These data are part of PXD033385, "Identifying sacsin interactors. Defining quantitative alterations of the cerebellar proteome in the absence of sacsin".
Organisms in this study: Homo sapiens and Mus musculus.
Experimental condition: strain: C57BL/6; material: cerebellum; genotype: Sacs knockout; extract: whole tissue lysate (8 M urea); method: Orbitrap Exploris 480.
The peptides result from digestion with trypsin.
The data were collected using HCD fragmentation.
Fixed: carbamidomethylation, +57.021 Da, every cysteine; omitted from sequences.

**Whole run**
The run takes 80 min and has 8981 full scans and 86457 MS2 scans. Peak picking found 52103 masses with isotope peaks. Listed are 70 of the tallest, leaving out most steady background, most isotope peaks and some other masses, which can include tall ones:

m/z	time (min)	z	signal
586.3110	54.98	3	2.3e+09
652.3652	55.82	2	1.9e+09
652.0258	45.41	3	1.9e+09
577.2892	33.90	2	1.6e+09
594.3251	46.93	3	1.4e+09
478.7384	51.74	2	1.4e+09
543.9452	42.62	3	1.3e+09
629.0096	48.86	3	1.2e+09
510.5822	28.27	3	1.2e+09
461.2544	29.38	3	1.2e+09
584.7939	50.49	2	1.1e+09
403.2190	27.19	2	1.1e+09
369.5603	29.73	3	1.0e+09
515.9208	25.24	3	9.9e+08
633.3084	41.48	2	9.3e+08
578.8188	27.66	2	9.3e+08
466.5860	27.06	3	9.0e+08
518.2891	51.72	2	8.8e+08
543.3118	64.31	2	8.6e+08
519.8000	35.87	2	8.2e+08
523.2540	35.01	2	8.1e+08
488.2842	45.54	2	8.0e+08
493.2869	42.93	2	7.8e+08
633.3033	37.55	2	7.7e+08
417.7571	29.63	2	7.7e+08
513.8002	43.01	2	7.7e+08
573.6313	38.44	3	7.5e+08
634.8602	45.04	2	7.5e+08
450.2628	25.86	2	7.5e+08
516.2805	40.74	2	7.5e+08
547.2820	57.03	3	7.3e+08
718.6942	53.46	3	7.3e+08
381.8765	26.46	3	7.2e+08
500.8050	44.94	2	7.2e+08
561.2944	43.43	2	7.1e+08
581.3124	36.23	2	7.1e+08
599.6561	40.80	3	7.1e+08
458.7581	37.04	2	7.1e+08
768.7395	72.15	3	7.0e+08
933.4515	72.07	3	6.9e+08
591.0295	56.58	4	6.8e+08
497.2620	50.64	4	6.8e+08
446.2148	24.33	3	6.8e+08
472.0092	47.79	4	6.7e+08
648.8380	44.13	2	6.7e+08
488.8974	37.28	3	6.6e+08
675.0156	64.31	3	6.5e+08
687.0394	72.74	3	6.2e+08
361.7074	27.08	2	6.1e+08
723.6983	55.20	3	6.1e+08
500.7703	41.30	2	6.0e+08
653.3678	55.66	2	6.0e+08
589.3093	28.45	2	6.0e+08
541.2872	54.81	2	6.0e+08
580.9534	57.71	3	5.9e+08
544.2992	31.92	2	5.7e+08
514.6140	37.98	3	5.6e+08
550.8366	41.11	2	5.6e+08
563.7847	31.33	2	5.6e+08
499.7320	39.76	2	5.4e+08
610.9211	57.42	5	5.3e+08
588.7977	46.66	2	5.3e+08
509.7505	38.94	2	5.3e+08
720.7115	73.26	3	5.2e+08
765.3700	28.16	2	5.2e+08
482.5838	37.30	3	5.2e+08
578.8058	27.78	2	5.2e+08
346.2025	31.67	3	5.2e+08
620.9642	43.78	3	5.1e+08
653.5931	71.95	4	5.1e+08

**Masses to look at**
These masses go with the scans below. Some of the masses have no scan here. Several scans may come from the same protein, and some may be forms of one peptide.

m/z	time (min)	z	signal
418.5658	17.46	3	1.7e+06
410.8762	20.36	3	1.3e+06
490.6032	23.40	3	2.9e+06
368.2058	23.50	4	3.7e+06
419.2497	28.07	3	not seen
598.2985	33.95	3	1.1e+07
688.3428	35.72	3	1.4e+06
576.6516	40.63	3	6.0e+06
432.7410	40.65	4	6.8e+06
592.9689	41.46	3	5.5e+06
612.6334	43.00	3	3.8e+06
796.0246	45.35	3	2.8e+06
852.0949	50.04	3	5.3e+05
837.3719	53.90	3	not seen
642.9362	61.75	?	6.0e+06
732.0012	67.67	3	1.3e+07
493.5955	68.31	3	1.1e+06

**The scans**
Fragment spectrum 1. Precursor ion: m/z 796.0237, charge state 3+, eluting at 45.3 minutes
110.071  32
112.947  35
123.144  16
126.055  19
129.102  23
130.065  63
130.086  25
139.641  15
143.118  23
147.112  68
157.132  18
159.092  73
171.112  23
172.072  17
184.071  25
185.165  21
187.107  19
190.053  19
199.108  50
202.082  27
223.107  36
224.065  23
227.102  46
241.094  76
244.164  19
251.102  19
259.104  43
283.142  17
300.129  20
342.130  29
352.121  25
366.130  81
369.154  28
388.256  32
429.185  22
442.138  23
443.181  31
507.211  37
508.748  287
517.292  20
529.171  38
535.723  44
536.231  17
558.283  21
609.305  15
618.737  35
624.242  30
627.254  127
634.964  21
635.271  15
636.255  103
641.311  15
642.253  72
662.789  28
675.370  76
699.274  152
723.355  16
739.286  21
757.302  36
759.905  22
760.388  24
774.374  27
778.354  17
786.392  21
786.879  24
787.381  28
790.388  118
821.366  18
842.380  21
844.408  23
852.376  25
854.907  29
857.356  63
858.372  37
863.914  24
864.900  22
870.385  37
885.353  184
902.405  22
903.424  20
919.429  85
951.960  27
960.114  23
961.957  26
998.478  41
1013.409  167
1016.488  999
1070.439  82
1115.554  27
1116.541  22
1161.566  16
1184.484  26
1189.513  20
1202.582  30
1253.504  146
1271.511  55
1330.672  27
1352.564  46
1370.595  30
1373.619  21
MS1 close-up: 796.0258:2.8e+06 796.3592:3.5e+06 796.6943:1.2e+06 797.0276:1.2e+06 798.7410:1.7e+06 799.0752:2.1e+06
Ranked matches:
* [+42.0106]-M[+15.9949]DHSLGWQGNSVPEDGTEAGIK (0.99)
From: Septin-4 (Septin4, P28661)
Ions assigned: 110.07: imm. H, 129.10: y1-H2O, 130.09: y1-NH3, 143.12: int LG-CO, 147.11: y1, 159.09: imm. W, 171.11: int LG, 172.07: int GN, 184.07: int NS-H2O, 187.11: int SV, 190.05: b1, 199.11: int PE-CO, 202.08: int NS, 227.10: int PE, 241.09: int GNS-H2O, 259.10: int GNS, 300.13: int QGN, 342.13: int PED, 388.26: y4, 429.19: int GWQG, 442.14: b3, 443.18: b7²⁺, 507.21: b8²⁺, 508.75: y10²⁺, 517.29: y5, 529.17: b4, 535.72: b9²⁺, 558.28: y11²⁺, 624.24: b5-H2O, 627.25: b11-H2O²⁺, 636.26: b11²⁺, 642.25: b5, 675.37: y7, 699.27: b6, 790.39: y8, 844.41: y16²⁺, 857.36: a7, 863.91: y17-H2O²⁺, 885.35: b7, 902.41: y9-NH3, 919.43: y9, 998.48: y10-H2O, 1013.41: b8, 1016.49: y10, 1070.44: b9, 1115.55: y11, 1184.48: b10, 1202.58: y12, 1253.50: b11-H2O, 1271.51: b11, 1352.56: b12-H2O, 1370.60: b12

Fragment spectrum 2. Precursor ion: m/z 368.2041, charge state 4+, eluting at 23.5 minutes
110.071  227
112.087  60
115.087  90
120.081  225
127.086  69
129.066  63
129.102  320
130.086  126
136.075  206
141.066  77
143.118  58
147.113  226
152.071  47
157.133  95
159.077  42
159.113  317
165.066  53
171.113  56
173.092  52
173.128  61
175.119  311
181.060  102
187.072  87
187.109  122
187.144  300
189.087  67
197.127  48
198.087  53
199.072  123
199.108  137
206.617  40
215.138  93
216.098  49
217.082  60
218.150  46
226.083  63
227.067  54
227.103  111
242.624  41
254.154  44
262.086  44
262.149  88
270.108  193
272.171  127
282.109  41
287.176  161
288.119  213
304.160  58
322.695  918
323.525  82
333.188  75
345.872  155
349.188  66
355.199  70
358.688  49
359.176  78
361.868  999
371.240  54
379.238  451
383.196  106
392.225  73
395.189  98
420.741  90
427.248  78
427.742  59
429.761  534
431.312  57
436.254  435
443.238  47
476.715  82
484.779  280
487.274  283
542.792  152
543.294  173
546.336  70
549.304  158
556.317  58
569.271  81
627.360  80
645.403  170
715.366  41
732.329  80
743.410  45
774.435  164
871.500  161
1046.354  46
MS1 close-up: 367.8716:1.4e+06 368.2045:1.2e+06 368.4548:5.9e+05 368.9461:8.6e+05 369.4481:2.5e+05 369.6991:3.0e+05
Ranked matches:
* ADTLTPPEVDRKK (0.99)
From: Septin-4 (Septin4, P28661)
Ions assigned: 112.09: imm. R-NH3, 129.10: y1-H2O, 130.09: y1-NH3, 147.11: y1, 159.08: a2, 187.07: b2, 270.11: b3-H2O, 288.12: b3, 323.53: y8³⁺, 383.20: b4-H2O, 427.25: y7-H2O²⁺, 427.74: y7-NH3²⁺, 431.31: y3, 436.25: y7²⁺, 484.78: y8²⁺, 546.34: y4, 645.40: y5, 871.50: y7

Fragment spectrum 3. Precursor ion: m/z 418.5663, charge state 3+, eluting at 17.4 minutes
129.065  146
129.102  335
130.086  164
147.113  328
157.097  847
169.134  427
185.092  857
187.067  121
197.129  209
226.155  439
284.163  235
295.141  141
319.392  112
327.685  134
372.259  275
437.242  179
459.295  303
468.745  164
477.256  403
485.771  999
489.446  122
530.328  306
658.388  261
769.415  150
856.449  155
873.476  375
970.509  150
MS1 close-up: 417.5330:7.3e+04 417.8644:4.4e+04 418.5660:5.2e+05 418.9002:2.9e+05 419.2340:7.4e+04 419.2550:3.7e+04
Ranked matches:
* SPVPSQQASPKK (0.99)
From: Protein piccolo (Pclo, Q9QYX7)
Ions assigned: 129.10: y1-H2O, 130.09: y1-NH3, 147.11: y1, 157.10: a2, 169.13: int PV-CO, 185.09: b2, 197.13: int PV, 226.16: int PK, 284.16: b3, 372.26: y3, 437.24: y8²⁺, 459.30: y4, 477.26: y9-NH3²⁺, 485.77: y9²⁺, 530.33: y5, 658.39: y6, 769.42: y7-NH3, 856.45: y8-NH3, 873.48: y8

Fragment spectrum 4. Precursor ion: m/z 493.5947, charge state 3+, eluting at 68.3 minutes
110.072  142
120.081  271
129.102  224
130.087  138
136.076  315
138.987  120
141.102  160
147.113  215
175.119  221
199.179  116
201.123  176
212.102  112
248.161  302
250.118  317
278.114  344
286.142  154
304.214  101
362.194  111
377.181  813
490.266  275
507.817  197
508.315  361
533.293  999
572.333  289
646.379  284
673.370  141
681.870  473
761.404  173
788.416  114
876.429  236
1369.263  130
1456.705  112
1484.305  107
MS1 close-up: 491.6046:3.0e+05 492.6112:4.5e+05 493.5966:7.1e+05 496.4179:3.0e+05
Ranked matches:
* NYVLIDDIGDITK (0.99)
From: Protein piccolo (Pclo, Q9QYX7)
Ions assigned: 129.10: y1-H2O, 130.09: y1-NH3, 136.08: imm. Y, 147.11: y1, 248.16: y2, 250.12: a2, 278.11: b2, 286.14: int DIG, 377.18: b3, 490.27: b4, 533.29: y5, 646.38: y6, 761.40: y7, 876.43: y8

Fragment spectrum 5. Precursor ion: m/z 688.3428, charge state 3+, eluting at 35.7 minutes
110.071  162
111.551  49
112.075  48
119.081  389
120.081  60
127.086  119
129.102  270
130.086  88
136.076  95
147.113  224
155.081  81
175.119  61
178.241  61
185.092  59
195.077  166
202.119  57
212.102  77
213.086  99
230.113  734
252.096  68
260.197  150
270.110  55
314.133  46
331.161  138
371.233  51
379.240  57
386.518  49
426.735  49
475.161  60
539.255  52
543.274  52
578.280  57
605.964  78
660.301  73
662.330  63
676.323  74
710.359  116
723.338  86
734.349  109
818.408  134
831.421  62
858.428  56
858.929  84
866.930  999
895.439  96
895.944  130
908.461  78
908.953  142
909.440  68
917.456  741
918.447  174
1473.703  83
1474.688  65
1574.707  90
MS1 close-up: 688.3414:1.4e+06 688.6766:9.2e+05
Ranked matches:
* TQTPSETRDISISEEEIK (0.90)
From: Protein piccolo (Pclo, Q9QYX7)
Ions assigned: 129.10: y1-H2O, 130.09: y1-NH3, 147.11: y1, 185.09: int PS, 202.12: a2, 212.10: b2-H2O, 213.09: b2-NH3, 230.11: b2, 260.20: y2, 314.13: b3-NH3, 331.16: b3, 371.23: y3-H2O, 734.35: y6, 818.41: y14²⁺, 866.93: y15²⁺, 917.46: y16²⁺

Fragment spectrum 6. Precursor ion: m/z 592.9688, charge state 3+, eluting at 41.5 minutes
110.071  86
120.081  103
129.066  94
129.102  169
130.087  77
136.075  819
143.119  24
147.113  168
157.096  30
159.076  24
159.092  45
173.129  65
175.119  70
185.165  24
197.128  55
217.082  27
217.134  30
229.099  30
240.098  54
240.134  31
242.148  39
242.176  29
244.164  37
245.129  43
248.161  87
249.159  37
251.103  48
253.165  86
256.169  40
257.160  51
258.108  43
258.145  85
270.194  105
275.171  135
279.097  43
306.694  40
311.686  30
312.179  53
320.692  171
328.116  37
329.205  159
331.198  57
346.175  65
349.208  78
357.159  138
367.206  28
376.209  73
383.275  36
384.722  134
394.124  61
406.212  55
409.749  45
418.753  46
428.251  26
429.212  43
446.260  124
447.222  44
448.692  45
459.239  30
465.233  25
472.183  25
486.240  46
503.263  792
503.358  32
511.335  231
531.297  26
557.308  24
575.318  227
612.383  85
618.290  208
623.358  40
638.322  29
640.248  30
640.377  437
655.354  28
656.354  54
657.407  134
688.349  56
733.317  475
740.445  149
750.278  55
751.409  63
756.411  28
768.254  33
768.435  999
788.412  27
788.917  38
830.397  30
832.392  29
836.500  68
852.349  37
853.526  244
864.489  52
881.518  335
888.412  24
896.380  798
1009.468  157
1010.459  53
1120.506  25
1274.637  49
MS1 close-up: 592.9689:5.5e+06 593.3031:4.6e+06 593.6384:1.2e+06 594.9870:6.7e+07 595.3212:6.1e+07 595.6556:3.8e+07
Ranked matches:
* IRLQEQIYDDPMQK (0.99)
From: Protein piccolo (Pclo, Q9QYX7)
Ions assigned: 129.10: y1-H2O, 130.09: y1-NH3, 136.08: imm. Y, 147.11: y1, 229.10: int PM, 240.10: int QE-H2O, 242.15: int LQ, 251.10: int YD-CO, 253.17: b2-NH3, 256.17: b4²⁺, 257.16: y2-H2O, 258.11: int QE, 258.15: y2-NH3, 270.19: b2, 275.17: y2, 279.10: int YD, 311.69: b5-H2O²⁺, 312.18: b5-NH3²⁺, 320.69: b5²⁺, 328.12: int DDP, 357.16: int PMQ, 376.21: b6-NH3²⁺, 383.28: b3, 384.72: b6²⁺, 394.12: int YDD, 406.21: y3, 448.69: y7²⁺, 472.18: int DPMQ, 486.24: y4-NH3, 503.26: y4, 511.34: b4, 612.38: a5, 618.29: y5, 640.38: b5, 733.32: y6, 740.45: a6, 751.41: b6-NH3, 768.44: b6, 853.53: a7, 864.49: b7-NH3, 881.52: b7, 896.38: y7, 1009.47: y8, 1120.51: y9-NH3, 1274.64: b10

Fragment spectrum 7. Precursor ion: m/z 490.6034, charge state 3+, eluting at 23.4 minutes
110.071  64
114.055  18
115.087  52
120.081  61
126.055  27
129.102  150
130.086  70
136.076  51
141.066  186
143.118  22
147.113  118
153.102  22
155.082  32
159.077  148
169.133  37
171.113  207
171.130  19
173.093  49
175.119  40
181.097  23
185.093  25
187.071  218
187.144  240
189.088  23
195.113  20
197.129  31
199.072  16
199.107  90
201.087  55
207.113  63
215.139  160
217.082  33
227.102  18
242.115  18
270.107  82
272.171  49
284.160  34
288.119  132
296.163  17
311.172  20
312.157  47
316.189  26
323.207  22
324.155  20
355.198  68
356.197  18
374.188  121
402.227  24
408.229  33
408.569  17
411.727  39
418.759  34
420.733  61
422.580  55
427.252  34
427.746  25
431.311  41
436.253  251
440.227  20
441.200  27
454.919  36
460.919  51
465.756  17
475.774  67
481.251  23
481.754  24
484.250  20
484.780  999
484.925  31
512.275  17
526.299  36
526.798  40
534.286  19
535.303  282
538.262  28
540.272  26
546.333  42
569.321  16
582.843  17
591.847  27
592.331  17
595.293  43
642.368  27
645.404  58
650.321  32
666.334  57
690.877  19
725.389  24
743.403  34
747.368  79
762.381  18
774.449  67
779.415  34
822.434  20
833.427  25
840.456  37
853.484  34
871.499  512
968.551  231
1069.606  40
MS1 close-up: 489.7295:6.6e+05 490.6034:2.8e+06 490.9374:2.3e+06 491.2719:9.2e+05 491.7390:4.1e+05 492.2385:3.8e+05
Same neutral mass as scan 2, at another charge and at about the same time. Shared peaks include that scan's b3, y1, y3, y4, y5, y7, y7²⁺ and y8²⁺.
Ranked matches:
* ADTLTPPEVDRKK (0.99)
From: Septin-4 (Septin4, P28661)
Ions assigned: 129.10: y1-H2O, 130.09: y1-NH3, 147.11: y1, 159.08: a2, 171.11: int TP-CO, 181.10: int TP-H2O, 187.07: b2, 187.14: int TL-CO, 189.09: int DT-CO, 195.11: int PP, 197.13: int TL-H2O, 199.07: int DT-H2O, 199.11: int TP, 215.14: int TL, 217.08: int DT, 227.10: int PE, 270.11: b3-H2O, 288.12: b3, 296.16: int TPP, 316.19: int TLT, 323.21: y5²⁺, 324.16: int PPE, 427.25: y7-H2O²⁺, 431.31: y3, 436.25: y7²⁺, 441.20: int PEVD, 475.77: y8-H2O²⁺, 484.78: y8²⁺, 484.93: p-NH3³⁺, 526.30: y9-H2O²⁺, 526.80: y9-H2O²⁺ isotope, 535.30: y9²⁺, 546.33: y4, 582.84: y10-H2O²⁺, 591.85: y10²⁺, 642.37: y11²⁺, 645.40: y5, 690.88: y12-H2O²⁺, 725.39: int PEVDRK, 774.45: y6, 853.48: y7-H2O, 871.50: y7, 968.55: y8, 1069.61: y9

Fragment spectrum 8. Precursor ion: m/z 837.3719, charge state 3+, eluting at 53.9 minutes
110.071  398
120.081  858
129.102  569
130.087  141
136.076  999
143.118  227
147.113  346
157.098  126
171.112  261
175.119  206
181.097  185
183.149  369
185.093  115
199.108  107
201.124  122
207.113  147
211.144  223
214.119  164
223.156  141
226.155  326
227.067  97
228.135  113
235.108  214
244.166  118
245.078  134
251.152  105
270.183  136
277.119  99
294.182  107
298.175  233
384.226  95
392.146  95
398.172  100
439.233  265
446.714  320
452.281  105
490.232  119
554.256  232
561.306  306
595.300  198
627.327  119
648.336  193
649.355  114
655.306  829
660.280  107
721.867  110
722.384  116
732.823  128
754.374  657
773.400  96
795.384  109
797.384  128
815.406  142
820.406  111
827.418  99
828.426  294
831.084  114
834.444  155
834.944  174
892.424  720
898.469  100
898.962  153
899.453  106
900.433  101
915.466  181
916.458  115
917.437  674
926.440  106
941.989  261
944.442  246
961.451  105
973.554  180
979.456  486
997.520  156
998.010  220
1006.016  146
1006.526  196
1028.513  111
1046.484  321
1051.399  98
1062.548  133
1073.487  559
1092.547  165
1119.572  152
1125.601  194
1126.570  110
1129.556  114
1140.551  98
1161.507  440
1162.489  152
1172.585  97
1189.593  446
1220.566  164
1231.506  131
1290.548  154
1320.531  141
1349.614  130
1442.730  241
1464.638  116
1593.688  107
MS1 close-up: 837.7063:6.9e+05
Ranked matches:
* ITQHFSTEEFEDEYVTDYTR (0.99)
From: Protein piccolo (Pclo, Q9QYX7)
Ions assigned: 110.07: imm. H, 120.08: imm. F, 136.08: imm. Y, 175.12: y1, 392.15: int FED, 439.23: y3, 554.26: y4, 627.33: b5, 655.31: y5, 732.82: b12²⁺, 754.37: y6, 797.38: b7-H2O, 815.41: b7, 916.46: a8, 917.44: y7, 926.44: b8-H2O, 944.44: b8, 1046.48: y8, 1073.49: b9, 1161.51: y9, 1220.57: b10, 1290.55: y10, 1349.61: b11, 1464.64: b12, 1593.69: b13

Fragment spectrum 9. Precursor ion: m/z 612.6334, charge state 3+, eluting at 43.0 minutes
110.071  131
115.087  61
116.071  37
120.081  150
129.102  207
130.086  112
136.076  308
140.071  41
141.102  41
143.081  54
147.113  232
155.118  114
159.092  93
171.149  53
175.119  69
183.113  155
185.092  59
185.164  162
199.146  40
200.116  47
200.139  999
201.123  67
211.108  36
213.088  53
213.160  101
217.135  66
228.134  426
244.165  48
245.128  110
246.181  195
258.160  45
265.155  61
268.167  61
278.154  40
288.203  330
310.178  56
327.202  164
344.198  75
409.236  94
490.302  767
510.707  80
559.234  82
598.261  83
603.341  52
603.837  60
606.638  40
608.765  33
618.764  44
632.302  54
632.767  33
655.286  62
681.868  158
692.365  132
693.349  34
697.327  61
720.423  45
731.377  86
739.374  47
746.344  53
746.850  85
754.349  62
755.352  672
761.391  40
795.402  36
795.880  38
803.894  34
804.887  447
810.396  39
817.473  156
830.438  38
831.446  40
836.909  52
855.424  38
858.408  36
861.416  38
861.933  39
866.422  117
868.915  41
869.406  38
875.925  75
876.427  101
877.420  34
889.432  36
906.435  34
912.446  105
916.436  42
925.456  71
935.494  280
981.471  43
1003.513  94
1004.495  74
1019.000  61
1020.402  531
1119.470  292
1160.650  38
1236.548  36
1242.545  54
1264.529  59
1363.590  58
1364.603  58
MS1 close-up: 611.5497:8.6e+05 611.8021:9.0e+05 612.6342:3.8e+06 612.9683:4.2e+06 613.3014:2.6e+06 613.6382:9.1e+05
Ranked matches:
* NLVPRDNN[+0.9840]GYSDPFVK (0.75)
* NLVPRDN[+0.9840]NGYSDPFVK (0.25)
The fragments leave the site open.
From: Protein piccolo (Pclo, Q9QYX7)
Ions assigned, assuming the first: 120.08: imm. F, 129.10: y1-H2O, 130.09: y1-NH3, 136.08: imm. Y, 147.11: y1, 185.09: int DP-CO, 185.16: int LV-CO, 200.14: a2, 211.11: b2-NH3, 213.09: int DP, 213.16: int LV, 217.14: int PF-CO, 228.13: b2, 245.13: int PF, 246.18: y2, 310.18: b3-NH3, 327.20: b3, 344.20: int PFV, 490.30: y4, 598.26: int PRDNN[+0.9840], 692.37: y6, 746.34: y13-H2O²⁺, 746.85: y13-H2O²⁺ isotope, 755.35: y13²⁺, 795.88: y14-H2O²⁺, 804.89: y14²⁺, 855.42: y7, 906.44: b8-H2O, 912.45: y8, 981.47: b9

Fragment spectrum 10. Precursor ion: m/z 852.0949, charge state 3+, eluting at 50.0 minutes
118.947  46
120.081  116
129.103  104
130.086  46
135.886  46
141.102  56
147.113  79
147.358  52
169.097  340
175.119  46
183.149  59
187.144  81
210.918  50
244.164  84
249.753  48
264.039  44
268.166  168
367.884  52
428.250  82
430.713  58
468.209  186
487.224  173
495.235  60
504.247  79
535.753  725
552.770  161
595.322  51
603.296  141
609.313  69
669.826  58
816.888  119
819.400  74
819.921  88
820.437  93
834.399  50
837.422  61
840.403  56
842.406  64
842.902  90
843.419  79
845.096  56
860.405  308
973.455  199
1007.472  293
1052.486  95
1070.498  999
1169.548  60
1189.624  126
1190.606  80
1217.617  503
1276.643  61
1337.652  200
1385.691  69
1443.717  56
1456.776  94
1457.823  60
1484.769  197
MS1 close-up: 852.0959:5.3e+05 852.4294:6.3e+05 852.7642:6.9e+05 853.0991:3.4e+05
Ranked matches:
* LTRESGTDFPIPAVPPGTDPETEK (0.90)
From: Septin-4 (Septin4, P28661)
Ions assigned: 120.08: imm. F, 129.10: y1-H2O, 130.09: y1-NH3, 141.10: int PA-CO, 147.11: y1, 169.10: int PA, 187.14: a2, 268.17: int PAV, 430.71: b8²⁺, 468.21: int PPGTD, 487.22: y9²⁺, 495.24: b9-H2O²⁺, 504.25: b9²⁺, 535.75: y10²⁺, 552.77: b10²⁺, 603.30: y5, 609.31: b11²⁺, 842.41: b8-H2O, 860.41: b8, 973.46: y9, 1007.47: b9, 1052.49: y10-H2O, 1070.50: y10, 1169.55: y11, 1189.62: a11, 1217.62: b11, 1337.65: y13, 1385.69: b13, 1456.78: a14, 1484.77: b14

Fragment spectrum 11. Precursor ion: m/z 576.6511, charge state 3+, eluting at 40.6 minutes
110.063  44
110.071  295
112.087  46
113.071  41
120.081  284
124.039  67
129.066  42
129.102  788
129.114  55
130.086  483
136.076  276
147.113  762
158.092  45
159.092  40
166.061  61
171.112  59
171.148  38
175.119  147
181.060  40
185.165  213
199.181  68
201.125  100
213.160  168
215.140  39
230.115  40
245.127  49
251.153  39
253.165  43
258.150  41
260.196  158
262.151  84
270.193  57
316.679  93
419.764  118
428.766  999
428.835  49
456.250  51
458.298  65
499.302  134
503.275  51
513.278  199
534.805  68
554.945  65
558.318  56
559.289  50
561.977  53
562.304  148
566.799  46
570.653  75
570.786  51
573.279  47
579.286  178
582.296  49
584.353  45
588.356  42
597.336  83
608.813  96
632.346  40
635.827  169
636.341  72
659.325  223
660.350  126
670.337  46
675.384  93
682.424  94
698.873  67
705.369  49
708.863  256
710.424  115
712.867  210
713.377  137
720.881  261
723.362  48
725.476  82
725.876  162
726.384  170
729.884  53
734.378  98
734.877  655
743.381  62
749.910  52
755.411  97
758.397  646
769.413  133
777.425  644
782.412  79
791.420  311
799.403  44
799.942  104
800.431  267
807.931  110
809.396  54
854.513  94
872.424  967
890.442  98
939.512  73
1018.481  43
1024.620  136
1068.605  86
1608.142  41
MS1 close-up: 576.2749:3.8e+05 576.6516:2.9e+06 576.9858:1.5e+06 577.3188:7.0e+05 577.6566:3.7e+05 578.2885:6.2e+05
Ranked matches:
* LRNEFPDERIPTLK (0.99)
From: Glycerophosphodiester phosphodiesterase 1 (Gde1, Q9JL56)
Ions assigned: 112.09: imm. R-NH3, 120.08: imm. F, 129.10: y1-H2O, 129.11: imm. R, 130.09: y1-NH3, 147.11: y1, 215.14: int TL, 245.13: int FP, 253.17: b2-NH3, 260.20: y2, 270.19: b2, 419.76: y7-H2O²⁺, 428.77: y7²⁺, 458.30: y4, 513.28: b4, 534.81: y9²⁺, 570.65: p-H2O³⁺, 579.29: b9²⁺, 632.35: a5, 635.83: b10²⁺, 660.35: b5, 720.88: y12-H2O²⁺, 725.88: b12-H2O²⁺, 726.38: b12-H2O²⁺ isotope, 729.88: y12²⁺, 734.88: b12²⁺, 782.41: b13-H2O²⁺, 791.42: b13²⁺, 807.93: y13²⁺, 872.42: b7, 1068.61: y9

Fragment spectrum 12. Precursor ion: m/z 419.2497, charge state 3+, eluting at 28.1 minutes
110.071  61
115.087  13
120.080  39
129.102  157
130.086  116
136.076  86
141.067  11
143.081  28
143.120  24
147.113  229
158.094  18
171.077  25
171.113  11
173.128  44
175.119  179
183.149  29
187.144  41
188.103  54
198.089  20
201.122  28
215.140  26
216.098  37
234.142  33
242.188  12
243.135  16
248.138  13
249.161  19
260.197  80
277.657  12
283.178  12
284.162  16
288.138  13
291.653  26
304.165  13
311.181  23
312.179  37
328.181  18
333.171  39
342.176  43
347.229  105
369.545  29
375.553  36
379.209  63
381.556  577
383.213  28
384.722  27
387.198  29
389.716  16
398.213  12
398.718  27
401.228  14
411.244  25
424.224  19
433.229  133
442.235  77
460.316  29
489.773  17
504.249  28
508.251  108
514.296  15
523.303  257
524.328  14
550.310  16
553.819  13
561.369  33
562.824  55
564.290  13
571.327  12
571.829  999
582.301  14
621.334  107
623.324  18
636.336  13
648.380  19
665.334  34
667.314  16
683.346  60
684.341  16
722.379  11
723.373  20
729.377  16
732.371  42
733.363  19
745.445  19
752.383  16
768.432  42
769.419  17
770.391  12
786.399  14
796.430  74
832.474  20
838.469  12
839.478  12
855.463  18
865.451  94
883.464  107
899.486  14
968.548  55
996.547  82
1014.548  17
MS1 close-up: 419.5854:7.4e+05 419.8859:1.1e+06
Ranked matches:
* LPGRSPSTISLK (0.99)
From: Protein piccolo (Pclo, Q9QYX7)
Ions assigned: 129.10: y1-H2O, 130.09: y1-NH3, 147.11: y1, 183.15: a2, 242.19: y2-H2O, 260.20: y2, 311.18: int PGR, 347.23: y3, 381.56: y11³⁺, 389.72: b8-H2O²⁺, 398.21: int PGRS, 398.72: b8²⁺, 460.32: y4, 489.77: b10-H2O²⁺, 514.30: y10-H2O²⁺, 523.30: y10²⁺, 562.82: y11-H2O²⁺, 571.83: y11²⁺, 582.30: int PGRSPS, 745.45: y7, 768.43: a8, 796.43: b8, 832.47: y8, 968.55: a10, 996.55: b10

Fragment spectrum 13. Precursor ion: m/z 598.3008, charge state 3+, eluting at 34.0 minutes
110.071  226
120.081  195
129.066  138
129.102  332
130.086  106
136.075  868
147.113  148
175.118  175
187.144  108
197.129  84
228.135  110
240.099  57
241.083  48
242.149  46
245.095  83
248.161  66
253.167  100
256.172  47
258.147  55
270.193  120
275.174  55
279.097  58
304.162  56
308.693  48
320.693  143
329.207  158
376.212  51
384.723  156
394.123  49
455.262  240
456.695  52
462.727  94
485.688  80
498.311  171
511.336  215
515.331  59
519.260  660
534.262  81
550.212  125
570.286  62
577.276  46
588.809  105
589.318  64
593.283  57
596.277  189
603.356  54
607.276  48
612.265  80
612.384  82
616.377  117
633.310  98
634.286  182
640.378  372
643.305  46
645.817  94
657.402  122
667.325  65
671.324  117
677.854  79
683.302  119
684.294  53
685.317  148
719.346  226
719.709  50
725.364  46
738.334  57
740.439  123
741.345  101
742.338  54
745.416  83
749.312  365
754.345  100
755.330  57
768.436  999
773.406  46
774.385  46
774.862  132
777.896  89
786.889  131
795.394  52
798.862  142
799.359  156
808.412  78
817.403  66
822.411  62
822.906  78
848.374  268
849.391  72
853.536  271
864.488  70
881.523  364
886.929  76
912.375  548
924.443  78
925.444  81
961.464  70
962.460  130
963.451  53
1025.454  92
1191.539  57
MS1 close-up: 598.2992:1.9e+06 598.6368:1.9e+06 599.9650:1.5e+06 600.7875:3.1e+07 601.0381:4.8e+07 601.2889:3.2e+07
Compared with scan 6, this peptide measures about 16.00 Da heavier. The peaks in common include that scan's b4²⁺, b5, b5²⁺, b6, b6²⁺, b7, y1 and y2. Shifted by that mass, divided by the ion's charge: that scan's y4 to 519.26, y5 to 634.29, y6 to 749.31, y7 to 912.38, y7²⁺ to 456.70.
Ranked matches:
* IRLQEQIYDDPM[+15.9949]QK (0.99)
From: Protein piccolo (Pclo, Q9QYX7)
Ions assigned: 129.10: y1-H2O, 130.09: y1-NH3, 136.08: imm. Y, 147.11: y1, 242.15: int LQ, 245.10: int PM[+15.9949], 253.17: b2-NH3, 256.17: b4²⁺, 258.15: y2-NH3, 270.19: b2, 275.17: y2, 279.10: int YD, 320.69: b5²⁺, 376.21: b6-NH3²⁺, 384.72: b6²⁺, 394.12: int YDD, 455.26: y4-CH4SO, 456.70: y7²⁺, 511.34: b4, 519.26: y4, 570.29: y5-CH4SO, 612.38: a5, 634.29: y5, 640.38: b5, 685.32: y6-CH4SO, 740.44: a6, 749.31: y6, 768.44: b6, 848.37: y7-CH4SO, 864.49: b7-NH3, 881.52: b7, 912.38: y7, 961.46: y8-CH4SO, 1025.45: y8

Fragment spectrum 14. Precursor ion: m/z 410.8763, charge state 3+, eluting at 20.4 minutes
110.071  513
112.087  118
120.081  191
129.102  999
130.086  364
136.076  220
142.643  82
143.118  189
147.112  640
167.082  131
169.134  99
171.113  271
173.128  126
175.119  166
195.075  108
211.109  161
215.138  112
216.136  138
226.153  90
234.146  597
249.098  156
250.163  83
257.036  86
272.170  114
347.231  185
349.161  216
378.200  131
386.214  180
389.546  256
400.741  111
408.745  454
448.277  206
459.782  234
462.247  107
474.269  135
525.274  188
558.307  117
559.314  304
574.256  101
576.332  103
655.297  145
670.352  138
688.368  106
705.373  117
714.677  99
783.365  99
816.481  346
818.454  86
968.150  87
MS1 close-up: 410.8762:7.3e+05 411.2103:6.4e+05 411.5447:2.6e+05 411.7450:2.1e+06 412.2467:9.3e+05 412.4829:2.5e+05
Ranked matches:
* M[+15.9949]QHLEQTLSK (0.99)
From: Alpha-1-antitrypsin 1-1 (Serpina1a, P07758) (or a close relative)
Ions assigned: 110.07: imm. H, 129.10: y1-H2O, 130.09: y1-NH3, 147.11: y1, 216.14: y2-H2O, 234.15: y2, 347.23: y3, 349.16: b3-CH4SO, 389.55: p-CH4SO³⁺, 448.28: y4, 462.25: b4-CH4SO, 559.31: y5-NH3, 576.33: y5, 655.30: b5, 705.37: y6, 818.45: y7

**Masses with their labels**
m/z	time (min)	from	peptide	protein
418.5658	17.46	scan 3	SPVPSQQASPKK	Pclo
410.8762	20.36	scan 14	M[+15.9949]QHLEQTLSK	Serpina1a (or a close relative)
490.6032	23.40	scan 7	ADTLTPPEVDRKK	Septin4
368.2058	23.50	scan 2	ADTLTPPEVDRKK	Septin4
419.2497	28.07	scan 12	LPGRSPSTISLK	Pclo
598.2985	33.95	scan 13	IRLQEQIYDDPM[+15.9949]QK	Pclo
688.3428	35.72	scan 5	TQTPSETRDISISEEEIK	Pclo
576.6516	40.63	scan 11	LRNEFPDERIPTLK	Gde1
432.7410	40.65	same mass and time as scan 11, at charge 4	LRNEFPDERIPTLK	Gde1
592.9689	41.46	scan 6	IRLQEQIYDDPMQK	Pclo
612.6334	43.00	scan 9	NLVPRDNN[+0.9840]GYSDPFVK (site uncertain)	Pclo
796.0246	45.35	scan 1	[+42.0106]-M[+15.9949]DHSLGWQGNSVPEDGTEAGIK	Septin4
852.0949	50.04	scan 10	LTRESGTDFPIPAVPPGTDPETEK	Septin4
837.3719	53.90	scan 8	ITQHFSTEEFEDEYVTDYTR	Pclo
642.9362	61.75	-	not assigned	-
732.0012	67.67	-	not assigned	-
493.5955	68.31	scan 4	NYVLIDDIGDITK	Pclo

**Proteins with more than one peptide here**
- Scans 1, 2, 7 and 10: 3 peptides of Septin-4 (Septin4, P28661). These scans cover residues 1-22, 291-303 and 428-451 of its 478 residues.
- Scans 3, 4, 5, 6, 8, 9, 12 and 13: 7 peptides of Protein piccolo (Pclo, Q9QYX7). These scans cover residues 122-133, 617-628, 1388-1405, 1928-1941, 2067-2086, 3973-3985 and 4646-4661 of its 5068 residues.